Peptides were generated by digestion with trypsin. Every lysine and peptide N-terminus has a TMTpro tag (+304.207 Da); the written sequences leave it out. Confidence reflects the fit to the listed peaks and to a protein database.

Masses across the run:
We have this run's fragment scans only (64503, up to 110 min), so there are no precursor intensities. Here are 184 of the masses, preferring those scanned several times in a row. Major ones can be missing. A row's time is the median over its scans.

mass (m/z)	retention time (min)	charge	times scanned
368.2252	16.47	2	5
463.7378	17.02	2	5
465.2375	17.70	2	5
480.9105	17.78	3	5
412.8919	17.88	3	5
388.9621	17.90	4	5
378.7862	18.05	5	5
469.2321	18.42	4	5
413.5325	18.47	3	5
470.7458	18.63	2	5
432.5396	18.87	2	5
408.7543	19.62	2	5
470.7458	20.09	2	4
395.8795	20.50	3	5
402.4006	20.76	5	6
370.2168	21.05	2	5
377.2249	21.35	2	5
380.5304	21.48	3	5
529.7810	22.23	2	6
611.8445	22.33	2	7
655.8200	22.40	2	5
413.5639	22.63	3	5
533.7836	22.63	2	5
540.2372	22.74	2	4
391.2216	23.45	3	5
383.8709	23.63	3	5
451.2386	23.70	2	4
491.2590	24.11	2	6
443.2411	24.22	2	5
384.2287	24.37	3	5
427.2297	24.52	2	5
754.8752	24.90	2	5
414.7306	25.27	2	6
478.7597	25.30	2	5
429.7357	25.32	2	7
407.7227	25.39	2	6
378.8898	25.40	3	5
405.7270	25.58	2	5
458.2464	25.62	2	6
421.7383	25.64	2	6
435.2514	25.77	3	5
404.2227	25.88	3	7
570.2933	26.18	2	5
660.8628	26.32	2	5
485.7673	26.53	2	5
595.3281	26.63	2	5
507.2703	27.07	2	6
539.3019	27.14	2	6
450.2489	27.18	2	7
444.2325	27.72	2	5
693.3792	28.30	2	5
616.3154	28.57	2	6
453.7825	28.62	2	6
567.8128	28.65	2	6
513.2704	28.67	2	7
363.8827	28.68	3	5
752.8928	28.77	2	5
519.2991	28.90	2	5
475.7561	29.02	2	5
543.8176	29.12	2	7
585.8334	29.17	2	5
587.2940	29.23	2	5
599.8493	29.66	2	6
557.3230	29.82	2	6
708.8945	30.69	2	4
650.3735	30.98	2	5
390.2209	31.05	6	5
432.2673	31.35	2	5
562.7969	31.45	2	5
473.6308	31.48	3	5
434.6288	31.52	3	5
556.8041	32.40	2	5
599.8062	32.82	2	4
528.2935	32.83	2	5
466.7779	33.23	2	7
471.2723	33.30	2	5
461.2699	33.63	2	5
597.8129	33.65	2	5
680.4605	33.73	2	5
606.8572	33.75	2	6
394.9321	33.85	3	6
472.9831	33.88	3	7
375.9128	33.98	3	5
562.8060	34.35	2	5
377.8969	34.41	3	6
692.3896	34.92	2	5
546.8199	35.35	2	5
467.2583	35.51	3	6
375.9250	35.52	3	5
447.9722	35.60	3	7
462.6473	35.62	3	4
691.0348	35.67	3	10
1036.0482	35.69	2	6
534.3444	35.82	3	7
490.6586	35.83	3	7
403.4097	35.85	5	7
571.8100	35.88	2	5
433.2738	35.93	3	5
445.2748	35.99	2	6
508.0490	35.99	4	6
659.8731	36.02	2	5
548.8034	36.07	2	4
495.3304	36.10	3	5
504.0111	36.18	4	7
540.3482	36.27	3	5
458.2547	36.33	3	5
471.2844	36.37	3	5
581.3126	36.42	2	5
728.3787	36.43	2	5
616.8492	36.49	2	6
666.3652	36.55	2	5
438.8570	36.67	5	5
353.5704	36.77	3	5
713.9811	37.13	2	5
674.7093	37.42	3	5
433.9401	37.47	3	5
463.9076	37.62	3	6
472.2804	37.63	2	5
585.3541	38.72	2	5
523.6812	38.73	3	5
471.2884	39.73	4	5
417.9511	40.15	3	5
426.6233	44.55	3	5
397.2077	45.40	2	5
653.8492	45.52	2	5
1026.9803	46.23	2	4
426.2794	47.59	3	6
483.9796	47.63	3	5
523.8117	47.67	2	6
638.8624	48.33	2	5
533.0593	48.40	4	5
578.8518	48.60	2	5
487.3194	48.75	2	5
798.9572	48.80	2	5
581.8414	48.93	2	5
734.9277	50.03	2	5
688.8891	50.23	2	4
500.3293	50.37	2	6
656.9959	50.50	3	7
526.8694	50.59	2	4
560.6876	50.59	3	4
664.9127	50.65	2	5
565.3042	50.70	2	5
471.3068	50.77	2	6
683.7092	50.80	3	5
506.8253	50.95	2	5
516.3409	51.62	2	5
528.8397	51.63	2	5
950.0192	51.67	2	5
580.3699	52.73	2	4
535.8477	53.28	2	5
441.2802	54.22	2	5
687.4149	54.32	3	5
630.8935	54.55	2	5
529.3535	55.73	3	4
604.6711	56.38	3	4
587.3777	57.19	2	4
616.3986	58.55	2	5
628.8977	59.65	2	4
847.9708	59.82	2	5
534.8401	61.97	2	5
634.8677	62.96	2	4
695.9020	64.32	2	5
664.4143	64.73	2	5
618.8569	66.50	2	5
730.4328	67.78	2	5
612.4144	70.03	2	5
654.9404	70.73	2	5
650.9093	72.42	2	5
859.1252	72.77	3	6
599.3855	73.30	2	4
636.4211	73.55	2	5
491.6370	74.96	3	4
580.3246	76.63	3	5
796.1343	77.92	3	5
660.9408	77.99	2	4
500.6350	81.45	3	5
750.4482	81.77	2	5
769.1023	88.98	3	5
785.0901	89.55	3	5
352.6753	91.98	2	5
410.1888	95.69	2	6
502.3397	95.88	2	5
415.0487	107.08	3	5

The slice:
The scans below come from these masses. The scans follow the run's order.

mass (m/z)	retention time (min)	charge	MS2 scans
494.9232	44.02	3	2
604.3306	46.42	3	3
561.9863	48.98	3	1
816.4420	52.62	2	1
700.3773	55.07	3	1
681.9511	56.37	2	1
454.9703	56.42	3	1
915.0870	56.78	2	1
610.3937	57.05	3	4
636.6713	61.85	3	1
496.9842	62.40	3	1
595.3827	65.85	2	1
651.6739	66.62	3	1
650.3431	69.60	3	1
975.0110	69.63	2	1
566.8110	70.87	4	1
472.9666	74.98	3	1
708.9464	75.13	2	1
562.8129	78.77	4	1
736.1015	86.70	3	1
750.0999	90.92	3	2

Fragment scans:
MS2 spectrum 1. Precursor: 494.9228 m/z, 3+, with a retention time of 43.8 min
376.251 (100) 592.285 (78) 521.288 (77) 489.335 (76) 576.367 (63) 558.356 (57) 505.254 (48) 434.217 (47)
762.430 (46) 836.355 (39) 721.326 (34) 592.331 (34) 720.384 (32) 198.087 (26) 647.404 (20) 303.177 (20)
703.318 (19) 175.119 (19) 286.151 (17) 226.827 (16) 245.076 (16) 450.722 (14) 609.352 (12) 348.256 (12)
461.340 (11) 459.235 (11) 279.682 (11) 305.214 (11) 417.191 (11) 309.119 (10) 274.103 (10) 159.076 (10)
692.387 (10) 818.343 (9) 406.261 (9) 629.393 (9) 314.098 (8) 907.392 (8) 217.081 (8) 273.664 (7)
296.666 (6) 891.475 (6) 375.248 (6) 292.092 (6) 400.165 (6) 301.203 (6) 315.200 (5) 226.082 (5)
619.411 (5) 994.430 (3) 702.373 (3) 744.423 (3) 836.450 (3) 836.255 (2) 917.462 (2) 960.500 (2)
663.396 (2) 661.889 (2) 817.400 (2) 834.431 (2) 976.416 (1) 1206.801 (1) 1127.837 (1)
Ion assignments: 376.251 (b1) | 592.285 (y5) | 489.335 (b2) | 576.367 (b3) | 558.356 (b3-H2O) | 505.254 (y4) | 434.217 (y3) | 762.430 (b5) | 836.355 (y7) | 721.326 (y6) | 647.404 (b4) | 303.177 (y2) | 703.318 (y6-H2O) | 175.119 (y1) | 286.151 (y2-NH3) | 245.076 (int(DE)) | 348.256 (a1) | 461.340 (a2) | 305.214 (cleaved tag) | 417.191 (y3-NH3) | 274.103 (int(SAD)) | 159.076 (int(SA)) | 818.343 (y7-H2O) | 629.393 (b4-H2O) | 907.392 (y8) | 217.081 (int(ES)) | 891.475 (b6) | 619.411 (a4) | 994.430 (y9) | 744.423 (b5-H2O) | 960.500 (b7-H2O) | 976.416 (y9-H2O)
Interpretation: AISADESAMQR - 0.99

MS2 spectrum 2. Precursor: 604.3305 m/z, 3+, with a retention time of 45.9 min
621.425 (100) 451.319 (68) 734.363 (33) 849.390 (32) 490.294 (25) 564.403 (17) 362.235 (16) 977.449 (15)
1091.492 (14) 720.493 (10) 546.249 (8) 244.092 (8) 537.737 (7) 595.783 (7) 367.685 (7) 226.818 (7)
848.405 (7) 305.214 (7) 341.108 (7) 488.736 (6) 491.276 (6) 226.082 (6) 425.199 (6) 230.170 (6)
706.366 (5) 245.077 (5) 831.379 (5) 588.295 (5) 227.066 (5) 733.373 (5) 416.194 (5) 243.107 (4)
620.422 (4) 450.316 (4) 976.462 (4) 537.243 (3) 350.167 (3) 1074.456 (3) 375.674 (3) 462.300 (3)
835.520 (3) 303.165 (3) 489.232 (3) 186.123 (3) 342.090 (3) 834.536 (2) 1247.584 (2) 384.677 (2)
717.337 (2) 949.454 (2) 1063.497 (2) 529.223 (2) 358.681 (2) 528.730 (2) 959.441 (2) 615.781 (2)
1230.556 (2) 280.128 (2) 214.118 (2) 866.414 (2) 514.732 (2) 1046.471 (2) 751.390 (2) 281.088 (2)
Ion assignments: 621.425 (y3) | 451.319 (y1) | 734.363 (b4) | 849.390 (b5) | 490.294 (b2) | 564.403 (y2) | 362.235 (b1) | 977.449 (b6) | 1091.492 (b7) | 720.493 (y4) | 244.092 (int(QN(+0.98))) | 305.214 (cleaved tag) | 706.366 (a4) | 245.077 (int(N(+0.98)E)) | 831.379 (b5-H2O) | 588.295 (b3-NH3) | 227.066 (int(N(+0.98)E-H2O)) | 243.107 (int(QN)) | 1074.456 (b7-NH3) | 462.300 (a2) | 186.123 (int(NV-CO)) | 834.536 (y5) | 1247.584 (b9) | 717.337 (b4-NH3) | 949.454 (a6) | 1063.497 (a7) | 959.441 (b6-H2O) | 1230.556 (b9-NH3) | 214.118 (int(NV))
Interpretation: GQN(+0.98)EDQNVGIK - 0.65; GQ(+0.98)NEDQNVGIK - 0.30
The fragments leave the site open.

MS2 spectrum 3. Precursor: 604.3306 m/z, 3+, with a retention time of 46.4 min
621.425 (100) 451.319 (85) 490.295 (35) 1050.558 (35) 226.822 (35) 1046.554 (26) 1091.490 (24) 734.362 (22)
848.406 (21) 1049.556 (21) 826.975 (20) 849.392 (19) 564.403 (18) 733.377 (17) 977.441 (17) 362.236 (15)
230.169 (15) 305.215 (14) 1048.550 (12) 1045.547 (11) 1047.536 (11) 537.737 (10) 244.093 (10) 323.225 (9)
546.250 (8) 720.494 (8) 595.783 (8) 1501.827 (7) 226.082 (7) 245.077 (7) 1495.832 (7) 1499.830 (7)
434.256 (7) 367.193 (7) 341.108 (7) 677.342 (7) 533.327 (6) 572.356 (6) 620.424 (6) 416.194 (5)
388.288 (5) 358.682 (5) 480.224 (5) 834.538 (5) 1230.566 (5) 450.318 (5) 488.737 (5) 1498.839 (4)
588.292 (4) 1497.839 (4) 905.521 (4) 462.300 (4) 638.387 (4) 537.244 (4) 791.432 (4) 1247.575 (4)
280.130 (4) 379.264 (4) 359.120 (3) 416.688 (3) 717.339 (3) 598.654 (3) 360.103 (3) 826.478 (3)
Ion assignments: 621.425 (y3) | 451.319 (y1) | 490.295 (b2) | 1091.490 (b7) | 848.406 (b5) | 564.403 (y2) | 733.377 (b4) | 977.441 (b6) | 362.236 (b1) | 305.215 (cleaved tag) | 244.093 (int(NE)) | 720.494 (y4) | 226.082 (int(NE-H2O)) | 245.077 (int(ED)) | 341.108 (int(NED-H2O)) | 834.538 (y5) | 1230.566 (b9-NH3) | 462.300 (a2) | 1247.575 (b9) | 359.120 (int(NED)) | 598.654 (parent-NH3 3+)
Interpretation: GQNEDQ(+0.98)NVGIK - 0.50; GQN(+0.98)EDQNVGIK - 0.45
The fragments leave the site open.

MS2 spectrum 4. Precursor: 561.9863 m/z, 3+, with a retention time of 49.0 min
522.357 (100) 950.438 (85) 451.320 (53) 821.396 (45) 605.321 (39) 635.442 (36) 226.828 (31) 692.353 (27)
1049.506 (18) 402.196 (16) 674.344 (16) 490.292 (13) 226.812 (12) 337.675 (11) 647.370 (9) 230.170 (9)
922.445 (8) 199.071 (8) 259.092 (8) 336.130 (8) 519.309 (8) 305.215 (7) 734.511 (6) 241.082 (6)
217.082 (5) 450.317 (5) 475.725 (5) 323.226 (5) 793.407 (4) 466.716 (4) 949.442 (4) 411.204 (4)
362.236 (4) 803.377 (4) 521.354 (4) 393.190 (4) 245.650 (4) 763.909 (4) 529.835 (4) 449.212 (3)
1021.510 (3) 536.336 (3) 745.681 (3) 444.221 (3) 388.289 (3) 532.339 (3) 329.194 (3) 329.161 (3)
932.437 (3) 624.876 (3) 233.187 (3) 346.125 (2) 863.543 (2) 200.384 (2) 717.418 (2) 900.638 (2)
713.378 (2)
Ion assignments: 522.357 (y2) | 950.438 (b6) | 451.320 (y1) | 821.396 (b5) | 605.321 (b3) | 635.442 (y3) | 692.353 (b4) | 1049.506 (b7) | 674.344 (b4-H2O) | 490.292 (b2) | 922.445 (a6) | 199.071 (int(SE-H2O)) | 259.092 (int(EE)) | 305.215 (cleaved tag) | 734.511 (y4) | 241.082 (int(EE-H2O)) | 217.082 (int(SE)) | 793.407 (a5) | 362.236 (b1) | 1021.510 (a7) | 346.125 (int(SEE))
Interpretation: GQDSEEVIAK - 0.99

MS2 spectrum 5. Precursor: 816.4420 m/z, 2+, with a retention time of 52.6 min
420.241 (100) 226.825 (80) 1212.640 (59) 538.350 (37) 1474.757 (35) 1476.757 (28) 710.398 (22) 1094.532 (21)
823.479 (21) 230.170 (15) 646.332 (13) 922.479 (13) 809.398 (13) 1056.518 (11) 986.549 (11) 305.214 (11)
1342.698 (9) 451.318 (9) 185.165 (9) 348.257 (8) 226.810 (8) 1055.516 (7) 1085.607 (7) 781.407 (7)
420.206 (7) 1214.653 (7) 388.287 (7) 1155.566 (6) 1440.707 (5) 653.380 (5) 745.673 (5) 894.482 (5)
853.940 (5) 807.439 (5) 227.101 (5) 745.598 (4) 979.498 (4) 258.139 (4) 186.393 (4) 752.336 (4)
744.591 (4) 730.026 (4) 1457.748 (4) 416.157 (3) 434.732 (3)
Ion assignments: 420.241 (b1) | 1212.640 (y8) | 538.350 (y2) | 710.398 (y4) | 1094.532 (b7) | 823.479 (y5) | 646.332 (b3) | 922.479 (b5) | 809.398 (b4) | 986.549 (y6) | 305.214 (cleaved tag) | 451.318 (y1) | 781.407 (a4) | 653.380 (y3) | 894.482 (a5) | 807.439 (parent-H2O 2+) | 227.101 (int(PE)) | 979.498 (b6)
Interpretation: DPEYLGDSK - 0.99

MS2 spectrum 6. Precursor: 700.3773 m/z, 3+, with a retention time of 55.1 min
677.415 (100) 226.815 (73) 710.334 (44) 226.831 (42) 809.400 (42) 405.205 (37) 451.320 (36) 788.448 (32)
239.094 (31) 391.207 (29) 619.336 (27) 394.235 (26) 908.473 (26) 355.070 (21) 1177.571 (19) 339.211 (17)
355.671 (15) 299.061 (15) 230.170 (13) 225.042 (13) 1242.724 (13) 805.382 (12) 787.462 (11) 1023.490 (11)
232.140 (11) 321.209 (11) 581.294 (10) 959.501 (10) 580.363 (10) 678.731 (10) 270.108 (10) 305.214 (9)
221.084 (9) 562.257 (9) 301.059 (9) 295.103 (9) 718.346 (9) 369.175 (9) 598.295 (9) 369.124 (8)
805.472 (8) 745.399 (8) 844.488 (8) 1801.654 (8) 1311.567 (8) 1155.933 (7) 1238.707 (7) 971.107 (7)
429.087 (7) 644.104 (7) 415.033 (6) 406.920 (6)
Ion assignments: 677.415 (y3) | 710.334 (b3) | 809.400 (b4) | 451.320 (y1) | 788.448 (y4-NH3) | 394.235 (y4-H2O 2+) | 908.473 (b5) | 1177.571 (b8-H2O) | 339.211 (y3 2+) | 787.462 (y4-H2O) | 1023.490 (b6) | 581.294 (b2) | 959.501 (b6-CH4SO) | 580.363 (y2) | 305.214 (cleaved tag) | 805.472 (y4) | 745.399 (b4-CH4SO)
Interpretation: EM(+15.99)EVVDATVQPEK - 0.99

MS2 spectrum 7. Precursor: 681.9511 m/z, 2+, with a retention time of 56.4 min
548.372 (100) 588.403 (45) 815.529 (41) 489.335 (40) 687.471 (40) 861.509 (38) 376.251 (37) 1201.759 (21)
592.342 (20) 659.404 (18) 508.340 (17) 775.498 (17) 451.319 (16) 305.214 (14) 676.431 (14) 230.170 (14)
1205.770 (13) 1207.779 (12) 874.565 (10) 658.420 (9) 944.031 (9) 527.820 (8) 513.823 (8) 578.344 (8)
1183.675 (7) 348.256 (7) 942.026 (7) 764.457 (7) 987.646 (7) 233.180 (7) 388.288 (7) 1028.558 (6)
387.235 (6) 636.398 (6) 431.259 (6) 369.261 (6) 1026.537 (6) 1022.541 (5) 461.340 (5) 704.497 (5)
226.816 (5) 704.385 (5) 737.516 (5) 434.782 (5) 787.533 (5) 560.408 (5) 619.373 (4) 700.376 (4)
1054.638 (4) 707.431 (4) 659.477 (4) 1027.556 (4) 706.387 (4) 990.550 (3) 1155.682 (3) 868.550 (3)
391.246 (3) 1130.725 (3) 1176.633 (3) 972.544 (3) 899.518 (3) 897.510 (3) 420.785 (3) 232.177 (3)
Ion assignments: 548.372 (y2) | 588.403 (b3) | 815.529 (b5) | 489.335 (b2) | 687.471 (b4) | 376.251 (b1) | 659.404 (y3-NH3) | 775.498 (y4) | 451.319 (y1) | 305.214 (cleaved tag) | 676.431 (y3) | 874.565 (y5) | 658.420 (y3-H2O) | 348.256 (a1) | 987.646 (y6) | 461.340 (a2) | 787.533 (a5) | 560.408 (a3) | 659.477 (a4)
Interpretation: AIVVQPK - 0.95
Likely co-fragmented peptide: KMWEPGAQGK, charge 3, m/z 682.07; its peaks: 508.340 (y2) | 636.398 (y3) | 707.431 (y4) | 764.457 (y5) | 861.509 (y6) | 868.550 (b2) | 990.550 (y7) | 1054.638 (b3) | 1176.633 (y8) | 1183.675 (b4)

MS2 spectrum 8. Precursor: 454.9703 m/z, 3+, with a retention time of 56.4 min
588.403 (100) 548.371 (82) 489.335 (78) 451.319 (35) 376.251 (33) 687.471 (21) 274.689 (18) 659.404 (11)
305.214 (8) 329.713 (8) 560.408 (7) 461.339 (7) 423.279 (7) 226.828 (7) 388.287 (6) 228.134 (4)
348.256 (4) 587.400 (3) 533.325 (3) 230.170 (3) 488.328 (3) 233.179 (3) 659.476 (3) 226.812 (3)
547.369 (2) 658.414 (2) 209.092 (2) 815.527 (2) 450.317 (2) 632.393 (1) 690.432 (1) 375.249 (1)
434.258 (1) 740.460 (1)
Same neutral mass as scan 7, in a different charge state and at about the same time. The peaks in common include scan 7's b1, b2, b3, b4, b5, y1 and y2.
Ion assignments: 588.403 (b3) | 548.371 (y2) | 489.335 (b2) | 451.319 (y1) | 376.251 (b1) | 687.471 (b4) | 274.689 (y2 2+) | 659.404 (y3-NH3) | 305.214 (cleaved tag) | 560.408 (a3) | 461.339 (a2) | 228.134 (int(VQ)) | 348.256 (a1) | 659.476 (a4) | 815.527 (b5)
Interpretation: AIVVQPK - 0.95

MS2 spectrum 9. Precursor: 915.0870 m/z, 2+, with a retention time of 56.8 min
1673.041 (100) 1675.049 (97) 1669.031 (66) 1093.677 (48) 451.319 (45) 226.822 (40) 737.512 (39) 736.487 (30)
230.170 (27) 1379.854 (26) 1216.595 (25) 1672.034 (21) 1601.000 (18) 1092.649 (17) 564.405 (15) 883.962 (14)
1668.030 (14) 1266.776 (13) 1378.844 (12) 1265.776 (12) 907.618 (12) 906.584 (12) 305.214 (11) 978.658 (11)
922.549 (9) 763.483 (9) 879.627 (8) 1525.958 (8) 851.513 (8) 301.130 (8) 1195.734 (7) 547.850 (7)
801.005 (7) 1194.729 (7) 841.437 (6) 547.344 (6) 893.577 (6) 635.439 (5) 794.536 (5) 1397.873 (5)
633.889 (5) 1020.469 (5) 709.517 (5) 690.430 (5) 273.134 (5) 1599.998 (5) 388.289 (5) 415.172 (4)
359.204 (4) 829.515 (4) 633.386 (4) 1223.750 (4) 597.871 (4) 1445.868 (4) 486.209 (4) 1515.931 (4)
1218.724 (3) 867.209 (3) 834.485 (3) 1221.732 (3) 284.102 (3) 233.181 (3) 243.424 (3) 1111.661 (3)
Ion assignments: 1093.677 (b5) | 451.319 (y1) | 737.512 (b1) | 736.487 (y4) | 1092.649 (y8) | 564.405 (y2) | 1266.776 (b7 isotope) | 1378.844 (b8) | 1265.776 (b7) | 907.618 (b3) | 305.214 (cleaved tag) | 978.658 (b4) | 922.549 (y6) | 879.627 (a3) | 851.513 (y5) | 1195.734 (b6 isotope) | 547.850 (b5 2+ isotope) | 1194.729 (b6) | 547.344 (b5 2+) | 635.439 (y3) | 794.536 (b2) | 633.889 (b7 2+ isotope) | 709.517 (a1) | 633.386 (b7 2+) | 597.871 (b6 2+) | 834.485 (y5-NH3)
Interpretation: KGLADTALK - 0.99

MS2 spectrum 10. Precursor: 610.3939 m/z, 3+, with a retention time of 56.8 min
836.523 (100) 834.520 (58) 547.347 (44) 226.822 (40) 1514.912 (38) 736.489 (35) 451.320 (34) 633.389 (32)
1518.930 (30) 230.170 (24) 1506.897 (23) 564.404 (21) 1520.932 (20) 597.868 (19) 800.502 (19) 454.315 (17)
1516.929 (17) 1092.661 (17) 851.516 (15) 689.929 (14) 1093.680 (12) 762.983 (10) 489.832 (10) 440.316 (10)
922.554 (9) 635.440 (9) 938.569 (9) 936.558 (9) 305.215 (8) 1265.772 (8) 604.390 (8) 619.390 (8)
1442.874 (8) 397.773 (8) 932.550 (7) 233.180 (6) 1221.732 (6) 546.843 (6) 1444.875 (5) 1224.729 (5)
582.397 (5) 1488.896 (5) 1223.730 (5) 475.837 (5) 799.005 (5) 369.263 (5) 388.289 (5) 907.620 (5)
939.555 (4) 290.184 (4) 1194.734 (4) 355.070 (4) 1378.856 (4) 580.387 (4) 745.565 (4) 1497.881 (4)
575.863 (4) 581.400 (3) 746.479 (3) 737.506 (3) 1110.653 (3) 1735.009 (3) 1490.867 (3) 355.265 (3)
The same neutral mass as scan 9, in a different charge state and at about the same time. The peaks in common include scan 9's b8, y1, y2, y3, y4, y5, y6 and y8.
Ion assignments: 547.347 (b5 2+) | 736.489 (y4) | 451.320 (y1) | 633.389 (b7 2+) | 564.404 (y2) | 597.868 (b6 2+) | 454.315 (b3 2+) | 1092.661 (y8) | 851.516 (y5) | 689.929 (b8 2+) | 1093.680 (b5) | 489.832 (b4 2+) | 922.554 (y6) | 635.440 (y3) | 305.215 (cleaved tag) | 1265.772 (b7) | 604.390 (parent-H2O 3+) | 397.773 (b2 2+) | 369.263 (b1 2+) | 907.620 (b3) | 1194.734 (b6) | 1378.856 (b8)
Interpretation: KGLADTALK - 0.99

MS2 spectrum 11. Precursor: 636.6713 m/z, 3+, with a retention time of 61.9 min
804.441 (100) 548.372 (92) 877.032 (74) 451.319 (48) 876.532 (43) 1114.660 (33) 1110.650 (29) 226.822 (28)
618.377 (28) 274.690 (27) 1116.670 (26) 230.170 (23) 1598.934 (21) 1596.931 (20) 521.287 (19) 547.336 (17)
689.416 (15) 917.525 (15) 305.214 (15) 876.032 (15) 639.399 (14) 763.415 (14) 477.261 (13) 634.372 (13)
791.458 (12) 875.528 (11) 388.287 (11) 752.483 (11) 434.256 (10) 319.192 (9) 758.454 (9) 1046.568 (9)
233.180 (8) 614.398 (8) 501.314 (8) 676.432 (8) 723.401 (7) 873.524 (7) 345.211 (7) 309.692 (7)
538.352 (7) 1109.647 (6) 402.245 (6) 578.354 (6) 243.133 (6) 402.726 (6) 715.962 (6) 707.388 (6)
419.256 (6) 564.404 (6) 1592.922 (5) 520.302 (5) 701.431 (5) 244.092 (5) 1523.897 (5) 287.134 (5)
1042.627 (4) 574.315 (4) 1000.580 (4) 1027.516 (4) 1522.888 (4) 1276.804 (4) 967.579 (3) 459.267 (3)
Ion assignments: 521.287 (b2) | 305.214 (cleaved tag) | 763.415 (b4) | 634.372 (b3) | 758.454 (y7) | 614.398 (y5) | 501.314 (y4) | 402.245 (y3) | 701.431 (y6) | 1027.516 (y10-NH3)
Interpretation: SELETGDNGSLVNLR - 0.90

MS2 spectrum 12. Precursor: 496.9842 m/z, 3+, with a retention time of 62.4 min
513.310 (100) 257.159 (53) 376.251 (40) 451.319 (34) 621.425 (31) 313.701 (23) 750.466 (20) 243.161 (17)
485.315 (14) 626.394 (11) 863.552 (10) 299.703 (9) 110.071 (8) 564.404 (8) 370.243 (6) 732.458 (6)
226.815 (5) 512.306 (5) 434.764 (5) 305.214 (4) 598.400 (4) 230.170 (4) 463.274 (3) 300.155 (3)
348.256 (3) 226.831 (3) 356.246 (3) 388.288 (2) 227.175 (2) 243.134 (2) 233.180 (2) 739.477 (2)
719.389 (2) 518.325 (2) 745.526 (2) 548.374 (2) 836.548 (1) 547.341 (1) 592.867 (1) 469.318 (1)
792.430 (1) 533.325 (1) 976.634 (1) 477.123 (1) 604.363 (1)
Ion assignments: 513.310 (b2) | 257.159 (b2 2+) | 376.251 (b1) | 451.319 (y1) | 621.425 (y3) | 313.701 (b3 2+) | 750.466 (y4) | 485.315 (a2) | 626.394 (b3) | 863.552 (y5) | 110.071 (immonium H) | 564.404 (y2) | 370.243 (b4 2+) | 732.458 (y4-H2O) | 434.764 (b5 2+) | 305.214 (cleaved tag) | 598.400 (a3) | 463.274 (b6 2+) | 300.155 (int(LEG)) | 348.256 (a1) | 227.175 (int(IL)) | 243.134 (int(LE)) | 739.477 (b4) | 976.634 (y6)
Interpretation: AHILEGLK - 0.99

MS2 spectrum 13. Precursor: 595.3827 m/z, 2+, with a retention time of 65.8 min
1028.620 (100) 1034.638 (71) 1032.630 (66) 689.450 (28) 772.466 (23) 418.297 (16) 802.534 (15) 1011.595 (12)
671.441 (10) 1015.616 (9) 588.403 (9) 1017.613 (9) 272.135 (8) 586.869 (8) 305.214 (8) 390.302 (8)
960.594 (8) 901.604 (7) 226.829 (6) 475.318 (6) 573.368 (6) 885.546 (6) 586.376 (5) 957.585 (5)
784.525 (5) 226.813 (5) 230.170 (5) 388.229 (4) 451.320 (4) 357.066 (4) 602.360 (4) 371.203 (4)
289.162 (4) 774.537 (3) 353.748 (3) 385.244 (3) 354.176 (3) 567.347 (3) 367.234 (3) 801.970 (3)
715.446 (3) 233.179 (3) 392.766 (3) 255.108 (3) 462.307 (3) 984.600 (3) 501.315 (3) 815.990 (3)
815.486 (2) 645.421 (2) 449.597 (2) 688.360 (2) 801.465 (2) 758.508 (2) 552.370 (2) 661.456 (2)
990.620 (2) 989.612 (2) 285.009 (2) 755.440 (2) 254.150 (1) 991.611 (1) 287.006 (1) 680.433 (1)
Ion assignments: 689.450 (b4) | 772.466 (y7) | 418.297 (b1) | 802.534 (b5) | 671.441 (b4-H2O) | 588.403 (b3) | 272.135 (y2-NH3) | 586.869 (parent-NH3 2+) | 305.214 (cleaved tag) | 390.302 (a1) | 901.604 (b6) | 475.318 (b2) | 586.376 (parent-H2O 2+) | 784.525 (b5-H2O) | 388.229 (y3) | 602.360 (y5) | 371.203 (y3-NH3) | 289.162 (y2) | 774.537 (a5) | 385.244 (int(GLTI)) | 715.446 (y6) | 501.315 (y4) | 661.456 (a4) | 755.440 (y7-NH3)
Interpretation: IGLTIVNR - 0.99

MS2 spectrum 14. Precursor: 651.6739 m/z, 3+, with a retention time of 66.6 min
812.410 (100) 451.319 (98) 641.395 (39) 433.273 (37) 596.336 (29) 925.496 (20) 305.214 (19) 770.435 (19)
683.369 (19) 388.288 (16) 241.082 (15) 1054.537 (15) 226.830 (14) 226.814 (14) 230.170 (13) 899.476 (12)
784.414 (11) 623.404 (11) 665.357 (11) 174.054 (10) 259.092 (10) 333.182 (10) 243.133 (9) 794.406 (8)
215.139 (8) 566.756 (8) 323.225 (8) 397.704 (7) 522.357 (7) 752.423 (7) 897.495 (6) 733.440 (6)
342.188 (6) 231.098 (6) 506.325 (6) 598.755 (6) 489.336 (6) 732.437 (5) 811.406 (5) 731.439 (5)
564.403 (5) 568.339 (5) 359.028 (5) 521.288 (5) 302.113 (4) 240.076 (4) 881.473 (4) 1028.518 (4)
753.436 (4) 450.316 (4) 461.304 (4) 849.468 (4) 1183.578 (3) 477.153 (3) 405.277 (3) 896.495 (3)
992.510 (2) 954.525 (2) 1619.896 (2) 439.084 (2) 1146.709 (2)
Ion assignments: 812.410 (b4) | 451.319 (y1) | 641.395 (y2) | 433.273 (b1) | 596.336 (b2) | 925.496 (b5) | 305.214 (cleaved tag) | 770.435 (y3) | 683.369 (b3) | 241.082 (int(EE-H2O)) | 1054.537 (b6) | 899.476 (y4) | 784.414 (a4) | 665.357 (b3-H2O) | 259.092 (int(EE)) | 243.133 (int(EL)) | 794.406 (b4-H2O) | 215.139 (int(EL-CO)) | 752.423 (y3-H2O) | 897.495 (a5) | 231.098 (int(EE-CO)) | 568.339 (a2) | 881.473 (y4-H2O) | 1028.518 (y5) | 1183.578 (b7) | 405.277 (a1)
Interpretation: QYSELEEEW(+3.99)K - 0.90

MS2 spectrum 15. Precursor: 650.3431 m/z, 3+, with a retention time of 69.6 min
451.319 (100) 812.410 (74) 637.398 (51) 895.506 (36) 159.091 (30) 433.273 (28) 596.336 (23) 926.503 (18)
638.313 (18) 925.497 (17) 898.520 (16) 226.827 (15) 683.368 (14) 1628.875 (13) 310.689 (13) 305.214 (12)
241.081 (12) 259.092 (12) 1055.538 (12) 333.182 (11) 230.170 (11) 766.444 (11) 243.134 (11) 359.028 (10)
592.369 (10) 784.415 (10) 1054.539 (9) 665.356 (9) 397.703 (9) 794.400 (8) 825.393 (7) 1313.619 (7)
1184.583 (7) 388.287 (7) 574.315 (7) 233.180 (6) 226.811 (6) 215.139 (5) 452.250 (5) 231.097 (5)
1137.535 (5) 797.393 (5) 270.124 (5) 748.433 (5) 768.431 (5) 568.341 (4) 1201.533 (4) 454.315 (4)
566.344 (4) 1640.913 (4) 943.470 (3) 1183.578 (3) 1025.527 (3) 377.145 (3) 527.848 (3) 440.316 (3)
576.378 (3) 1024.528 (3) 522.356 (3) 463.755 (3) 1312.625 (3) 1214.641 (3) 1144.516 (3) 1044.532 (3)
Against scan 14, this peptide measures about 3.99 Da lighter. Recurring here: that scan's b1, b2, b3, b4, b5, b6, b7 and y1. Moved by the same mass: scan 14's y2 to 637.398, y3 to 766.444, y5 to 1024.528.
Ion assignments: 451.319 (y1) | 812.410 (b4) | 637.398 (y2) | 159.091 (immonium W) | 433.273 (b1) | 596.336 (b2) | 926.503 (b5 isotope) | 925.497 (b5) | 683.368 (b3) | 310.689 (y2-NH3 2+) | 305.214 (cleaved tag) | 241.081 (int(EE-H2O)) | 259.092 (int(EE)) | 1055.538 (b6 isotope) | 766.444 (y3) | 243.134 (int(EL)) | 784.415 (a4) | 1054.539 (b6) | 665.356 (b3-H2O) | 794.400 (b4-H2O) | 215.139 (int(EL-CO)) | 231.097 (int(EE-CO)) | 748.433 (y3-H2O) | 568.341 (a2) | 1183.578 (b7) | 1025.527 (y5 isotope) | 1024.528 (y5) | 1312.625 (b8)
Interpretation: QYSELEEEWK - 0.99

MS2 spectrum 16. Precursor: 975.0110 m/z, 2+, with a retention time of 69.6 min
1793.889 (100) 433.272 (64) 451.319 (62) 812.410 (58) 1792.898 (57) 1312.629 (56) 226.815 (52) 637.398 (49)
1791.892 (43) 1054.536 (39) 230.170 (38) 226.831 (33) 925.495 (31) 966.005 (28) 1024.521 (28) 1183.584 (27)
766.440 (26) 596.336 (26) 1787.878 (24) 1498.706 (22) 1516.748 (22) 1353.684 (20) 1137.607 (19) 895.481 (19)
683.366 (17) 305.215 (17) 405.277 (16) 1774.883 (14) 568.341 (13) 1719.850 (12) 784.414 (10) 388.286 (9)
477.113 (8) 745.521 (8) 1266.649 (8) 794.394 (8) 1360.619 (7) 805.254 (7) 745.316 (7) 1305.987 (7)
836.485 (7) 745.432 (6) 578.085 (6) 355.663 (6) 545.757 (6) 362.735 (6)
Same neutral mass as scan 15, in a different charge state and at about the same time. The peaks in common include scan 15's b5, b6, b7, b8, y1, y2, y3 and y5.
Ion assignments: 433.272 (b1) | 451.319 (y1) | 812.410 (b4) | 1312.629 (b8) | 637.398 (y2) | 1054.536 (b6) | 925.495 (b5) | 966.005 (parent-H2O 2+) | 1024.521 (y5) | 1183.584 (b7) | 766.440 (y3) | 596.336 (b2) | 1498.706 (b9) | 1516.748 (y9) | 1353.684 (y8) | 1137.607 (y6) | 895.481 (y4) | 683.366 (b3) | 305.215 (cleaved tag) | 405.277 (a1) | 568.341 (a2) | 784.414 (a4) | 1266.649 (y7) | 794.394 (b4-H2O)
Interpretation: QYSELEEEWK - 0.99

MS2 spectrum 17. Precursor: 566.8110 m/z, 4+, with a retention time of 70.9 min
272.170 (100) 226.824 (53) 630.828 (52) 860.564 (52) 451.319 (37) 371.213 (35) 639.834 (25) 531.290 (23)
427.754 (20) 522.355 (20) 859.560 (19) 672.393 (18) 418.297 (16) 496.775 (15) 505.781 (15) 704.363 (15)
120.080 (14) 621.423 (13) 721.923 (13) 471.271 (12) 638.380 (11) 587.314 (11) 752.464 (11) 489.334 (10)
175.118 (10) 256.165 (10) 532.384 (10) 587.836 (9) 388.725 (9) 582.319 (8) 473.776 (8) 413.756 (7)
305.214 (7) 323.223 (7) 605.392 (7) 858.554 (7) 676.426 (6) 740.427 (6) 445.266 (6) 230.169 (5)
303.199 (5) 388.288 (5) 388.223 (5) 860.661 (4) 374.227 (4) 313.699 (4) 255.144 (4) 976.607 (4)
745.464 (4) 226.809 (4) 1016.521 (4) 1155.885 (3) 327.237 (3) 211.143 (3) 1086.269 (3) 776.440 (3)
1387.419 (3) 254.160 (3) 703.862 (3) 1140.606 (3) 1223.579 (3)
Ion assignments: 630.828 (b9-H2O 2+) | 451.319 (y1) | 371.213 (b4 2+) | 639.834 (b9 2+) | 427.754 (b5 2+) | 522.355 (y2) | 418.297 (b1) | 505.781 (b7-H2O 2+) | 704.363 (b10-H2O 2+) | 120.080 (immonium F) | 471.271 (b6 2+) | 587.314 (b8-H2O 2+) | 489.334 (b2) | 305.214 (cleaved tag) | 605.392 (y3-CH4SO) | 676.426 (y4-CH4SO) | 740.427 (y4) | 313.699 (b3 2+)
Interpretation: IAHDISSYSFVAM(+15.99)AK - 0.99

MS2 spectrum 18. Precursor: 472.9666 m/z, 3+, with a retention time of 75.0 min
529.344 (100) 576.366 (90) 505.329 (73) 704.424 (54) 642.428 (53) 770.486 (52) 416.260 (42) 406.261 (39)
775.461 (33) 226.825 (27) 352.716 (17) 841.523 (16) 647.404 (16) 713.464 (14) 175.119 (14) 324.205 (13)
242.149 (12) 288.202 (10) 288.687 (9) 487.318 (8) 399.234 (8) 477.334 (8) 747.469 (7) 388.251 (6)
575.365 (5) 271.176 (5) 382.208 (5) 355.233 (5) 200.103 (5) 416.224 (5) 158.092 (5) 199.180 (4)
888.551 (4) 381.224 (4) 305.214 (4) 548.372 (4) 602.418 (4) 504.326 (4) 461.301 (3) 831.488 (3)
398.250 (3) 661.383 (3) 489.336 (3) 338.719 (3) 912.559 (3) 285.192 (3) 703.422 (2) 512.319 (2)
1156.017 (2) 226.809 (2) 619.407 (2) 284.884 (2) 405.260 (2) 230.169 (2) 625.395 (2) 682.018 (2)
Ion assignments: 529.344 (y4) | 576.366 (b3) | 505.329 (b2) | 704.424 (b5) | 642.428 (y5) | 770.486 (y7) | 416.260 (y3) | 406.261 (b1) | 775.461 (b6) | 841.523 (y8) | 647.404 (b4) | 713.464 (y6) | 175.119 (y1) | 242.149 (int(LQ)) | 288.202 (y2) | 487.318 (b2-H2O) | 399.234 (y3-NH3) | 477.334 (a2) | 747.469 (a6) | 271.176 (y2-NH3) | 355.233 (int(LLQ)) | 200.103 (int(AAG)) | 158.092 (y1-NH3) | 888.551 (b7) | 305.214 (cleaved tag) | 548.372 (a3) | 398.250 (y3-H2O) | 912.559 (y9) | 512.319 (y4-NH3) | 619.407 (a4)
Interpretation: TVAAGALLQLR - 0.99

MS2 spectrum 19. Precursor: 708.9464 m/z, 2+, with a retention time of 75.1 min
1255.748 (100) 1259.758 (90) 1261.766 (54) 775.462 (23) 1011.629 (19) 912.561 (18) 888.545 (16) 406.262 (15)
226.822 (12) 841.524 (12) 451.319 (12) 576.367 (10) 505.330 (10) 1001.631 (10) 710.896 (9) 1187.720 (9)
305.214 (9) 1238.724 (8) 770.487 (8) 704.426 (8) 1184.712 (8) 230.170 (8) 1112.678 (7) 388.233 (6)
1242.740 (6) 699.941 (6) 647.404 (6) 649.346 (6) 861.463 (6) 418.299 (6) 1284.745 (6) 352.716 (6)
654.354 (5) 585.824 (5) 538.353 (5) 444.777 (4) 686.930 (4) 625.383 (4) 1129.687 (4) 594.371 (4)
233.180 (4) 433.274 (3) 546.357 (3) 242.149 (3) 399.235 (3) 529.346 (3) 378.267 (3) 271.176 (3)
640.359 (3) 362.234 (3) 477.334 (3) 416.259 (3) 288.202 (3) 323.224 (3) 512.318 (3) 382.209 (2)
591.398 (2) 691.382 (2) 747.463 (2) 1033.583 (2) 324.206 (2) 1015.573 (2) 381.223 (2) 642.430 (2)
Same neutral mass as scan 18, in a different charge state and at about the same time. Shared peaks include scan 18's b7, y2, y3, y4, y5, y7, y8 and y9.
Ion assignments: 775.462 (b6) | 1011.629 (y10) | 912.561 (y9) | 888.545 (b7) | 406.262 (b1) | 841.524 (y8) | 576.367 (b3) | 505.330 (b2) | 1001.631 (b8) | 305.214 (cleaved tag) | 770.487 (y7) | 704.426 (b5) | 699.941 (parent-H2O 2+) | 647.404 (b4) | 1129.687 (b9) | 242.149 (int(VAA)) | 399.235 (y3-NH3) | 529.346 (y4) | 378.267 (a1) | 271.176 (y2-NH3) | 477.334 (a2) | 416.259 (y3) | 288.202 (y2) | 512.318 (y4-NH3) | 747.463 (a6) | 642.430 (y5)
Interpretation: TVAAGALLQLR - 0.99

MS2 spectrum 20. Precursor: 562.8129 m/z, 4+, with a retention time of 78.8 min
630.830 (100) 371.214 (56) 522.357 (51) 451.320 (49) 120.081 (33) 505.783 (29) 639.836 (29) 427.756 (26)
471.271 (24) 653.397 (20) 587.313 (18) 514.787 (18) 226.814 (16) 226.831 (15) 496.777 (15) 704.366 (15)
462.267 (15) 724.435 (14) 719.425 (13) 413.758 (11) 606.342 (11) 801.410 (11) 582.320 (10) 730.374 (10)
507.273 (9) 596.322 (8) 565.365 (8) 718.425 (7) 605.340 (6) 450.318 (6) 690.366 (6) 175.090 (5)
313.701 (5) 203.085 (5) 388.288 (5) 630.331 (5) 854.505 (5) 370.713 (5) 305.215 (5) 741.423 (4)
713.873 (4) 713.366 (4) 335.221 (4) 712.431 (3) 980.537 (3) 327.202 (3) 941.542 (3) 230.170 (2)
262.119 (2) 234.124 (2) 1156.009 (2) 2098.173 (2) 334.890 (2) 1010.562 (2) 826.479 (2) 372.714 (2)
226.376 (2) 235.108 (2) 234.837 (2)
Relative to scan 17, the neutral mass is about 15.99 Da lighter. The peaks in common include scan 17's b3 2+, b4 2+, b5 2+, b6 2+, b9 2+, y1 and y2. Shifted by that mass: scan 17's y4 to 724.435.
Ion assignments: 630.830 (b9-H2O 2+) | 371.214 (b4 2+) | 522.357 (y2) | 451.320 (y1) | 120.081 (immonium F) | 505.783 (b7-H2O 2+) | 639.836 (b9 2+) | 427.756 (b5 2+) | 471.271 (b6 2+) | 653.397 (y3) | 514.787 (b7 2+) | 704.366 (b10-H2O 2+) | 462.267 (b6-H2O 2+) | 724.435 (y4) | 596.322 (b8 2+) | 175.090 (int(AM-CO)) | 313.701 (b3 2+) | 203.085 (int(AM)) | 854.505 (b5) | 305.215 (cleaved tag) | 741.423 (b4) | 713.873 (b10 2+ isotope) | 713.366 (b10 2+) | 327.202 (y3 2+) | 941.542 (b6) | 1010.562 (b7-H2O) | 235.108 (int(SF))
Interpretation: IAHDISSYSFVAMAK - 0.99

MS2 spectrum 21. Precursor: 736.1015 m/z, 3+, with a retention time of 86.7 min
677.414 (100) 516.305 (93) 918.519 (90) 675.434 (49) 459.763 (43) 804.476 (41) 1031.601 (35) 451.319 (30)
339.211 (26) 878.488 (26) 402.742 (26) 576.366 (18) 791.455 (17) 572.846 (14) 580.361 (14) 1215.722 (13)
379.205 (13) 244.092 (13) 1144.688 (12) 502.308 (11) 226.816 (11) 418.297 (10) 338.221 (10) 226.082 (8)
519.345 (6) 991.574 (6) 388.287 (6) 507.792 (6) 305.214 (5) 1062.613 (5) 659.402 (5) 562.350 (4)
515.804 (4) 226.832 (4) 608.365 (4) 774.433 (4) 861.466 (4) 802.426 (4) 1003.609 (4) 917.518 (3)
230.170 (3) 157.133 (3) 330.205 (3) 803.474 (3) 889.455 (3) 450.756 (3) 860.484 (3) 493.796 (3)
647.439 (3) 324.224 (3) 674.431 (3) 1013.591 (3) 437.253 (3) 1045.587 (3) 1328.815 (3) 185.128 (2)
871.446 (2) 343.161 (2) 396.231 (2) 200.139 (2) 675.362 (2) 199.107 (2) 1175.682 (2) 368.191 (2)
Ion assignments: 677.414 (y3) | 918.519 (b6) | 675.434 (b4) | 804.476 (b5) | 1031.601 (b7) | 451.319 (y1) | 339.211 (y3 2+) | 878.488 (y5) | 576.366 (b3) | 791.455 (y4) | 580.361 (y2) | 1215.722 (b9) | 244.092 (int(EN)) | 1144.688 (b8) | 418.297 (b1) | 226.082 (int(EN-H2O)) | 519.345 (b2) | 991.574 (y6) | 305.214 (cleaved tag) | 1062.613 (y7) | 659.402 (y3-H2O) | 562.350 (y2-H2O) | 774.433 (y4-NH3) | 861.466 (y5-NH3) | 1003.609 (a7) | 157.133 (int(LA-CO)) | 330.205 (y3-H2O 2+) | 860.484 (y5-H2O) | 647.439 (a4) | 1013.591 (b7-H2O) | 1045.587 (y7-NH3) | 1328.815 (b10) | 185.128 (int(LA)) | 343.161 (int(VEN)) | 396.231 (y4 2+) | 1175.682 (y8)
Interpretation: LTGVENLLAISNPEK - 0.99

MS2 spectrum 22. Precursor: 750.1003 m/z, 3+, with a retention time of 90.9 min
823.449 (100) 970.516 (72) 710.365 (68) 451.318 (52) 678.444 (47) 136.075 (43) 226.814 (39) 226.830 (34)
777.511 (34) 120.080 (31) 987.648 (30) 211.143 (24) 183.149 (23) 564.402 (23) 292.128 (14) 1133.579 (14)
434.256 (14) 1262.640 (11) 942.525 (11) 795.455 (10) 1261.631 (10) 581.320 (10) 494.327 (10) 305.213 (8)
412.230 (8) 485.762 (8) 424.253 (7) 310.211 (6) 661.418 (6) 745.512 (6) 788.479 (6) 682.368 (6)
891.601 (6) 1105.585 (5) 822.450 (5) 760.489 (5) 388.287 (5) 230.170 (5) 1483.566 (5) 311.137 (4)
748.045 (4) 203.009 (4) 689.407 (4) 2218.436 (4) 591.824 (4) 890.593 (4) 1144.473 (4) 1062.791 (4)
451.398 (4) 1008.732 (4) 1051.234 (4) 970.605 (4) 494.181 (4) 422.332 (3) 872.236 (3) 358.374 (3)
Ion assignments: 823.449 (b4) | 970.516 (b5) | 710.365 (b3) | 451.318 (y1) | 678.444 (y3) | 136.075 (immonium Y) | 777.511 (y4) | 120.080 (immonium F) | 987.648 (y6) | 211.143 (int(PI)) | 183.149 (int(PI-CO)) | 564.402 (y2) | 292.128 (int(YQ)) | 1133.579 (b6) | 434.256 (b1) | 1262.640 (b7 isotope) | 942.525 (a5) | 795.455 (a4) | 1261.631 (b7) | 581.320 (b2) | 494.327 (y6 2+) | 305.213 (cleaved tag) | 424.253 (int(PIVN)) | 310.211 (int(PIV)) | 661.418 (y3-NH3) | 682.368 (a3) | 1105.585 (a6) | 760.489 (y4-NH3) | 311.137 (int(FY)) | 890.593 (y5)
Interpretation: EFELFYQPIVNLK - 0.99

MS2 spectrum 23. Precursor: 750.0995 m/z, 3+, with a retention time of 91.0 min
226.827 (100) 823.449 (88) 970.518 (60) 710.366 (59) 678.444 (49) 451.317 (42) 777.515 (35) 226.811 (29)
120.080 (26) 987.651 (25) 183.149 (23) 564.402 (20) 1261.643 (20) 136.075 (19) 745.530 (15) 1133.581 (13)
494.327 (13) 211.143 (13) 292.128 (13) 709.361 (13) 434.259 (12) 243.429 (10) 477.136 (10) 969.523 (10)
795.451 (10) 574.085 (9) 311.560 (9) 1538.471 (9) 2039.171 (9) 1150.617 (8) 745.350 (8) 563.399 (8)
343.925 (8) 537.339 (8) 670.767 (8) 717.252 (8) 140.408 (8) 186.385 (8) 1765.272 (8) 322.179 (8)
Same precursor as scan 22 and at about the same time. The peaks in common include scan 22's b6, b7, y1, y2, y3, y4, y6 and y6 2+.
Ion assignments: 823.449 (b4) | 970.518 (b5) | 710.366 (b3) | 678.444 (y3) | 451.317 (y1) | 777.515 (y4) | 120.080 (immonium F) | 987.651 (y6) | 183.149 (int(PI-CO)) | 564.402 (y2) | 1261.643 (b7) | 136.075 (immonium Y) | 1133.581 (b6) | 494.327 (y6 2+) | 211.143 (int(PI)) | 292.128 (int(YQ)) | 434.259 (b1) | 795.451 (a4) | 537.339 (int(PIVNL))
Interpretation: EFELFYQPIVNLK - 0.99

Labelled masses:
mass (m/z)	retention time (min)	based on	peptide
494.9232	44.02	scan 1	AISADESAMQR
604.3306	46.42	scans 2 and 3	GQN(+0.98)EDQNVGIK (site uncertain)
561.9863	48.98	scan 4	GQDSEEVIAK
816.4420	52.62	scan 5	DPEYLGDSK
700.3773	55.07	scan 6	EM(+15.99)EVVDATVQPEK
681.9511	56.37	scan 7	AIVVQPK
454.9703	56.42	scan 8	AIVVQPK
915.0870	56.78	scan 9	KGLADTALK
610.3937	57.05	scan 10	KGLADTALK
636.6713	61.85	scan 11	SELETGDNGSLVNLR
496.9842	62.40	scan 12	AHILEGLK
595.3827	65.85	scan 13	IGLTIVNR
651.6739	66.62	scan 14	QYSELEEEW(+3.99)K
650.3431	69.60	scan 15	QYSELEEEWK
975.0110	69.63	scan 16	QYSELEEEWK
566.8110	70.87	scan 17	IAHDISSYSFVAM(+15.99)AK
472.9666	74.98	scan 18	TVAAGALLQLR
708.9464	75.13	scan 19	TVAAGALLQLR
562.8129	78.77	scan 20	IAHDISSYSFVAMAK
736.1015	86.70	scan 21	LTGVENLLAISNPEK
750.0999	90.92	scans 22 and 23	EFELFYQPIVNLK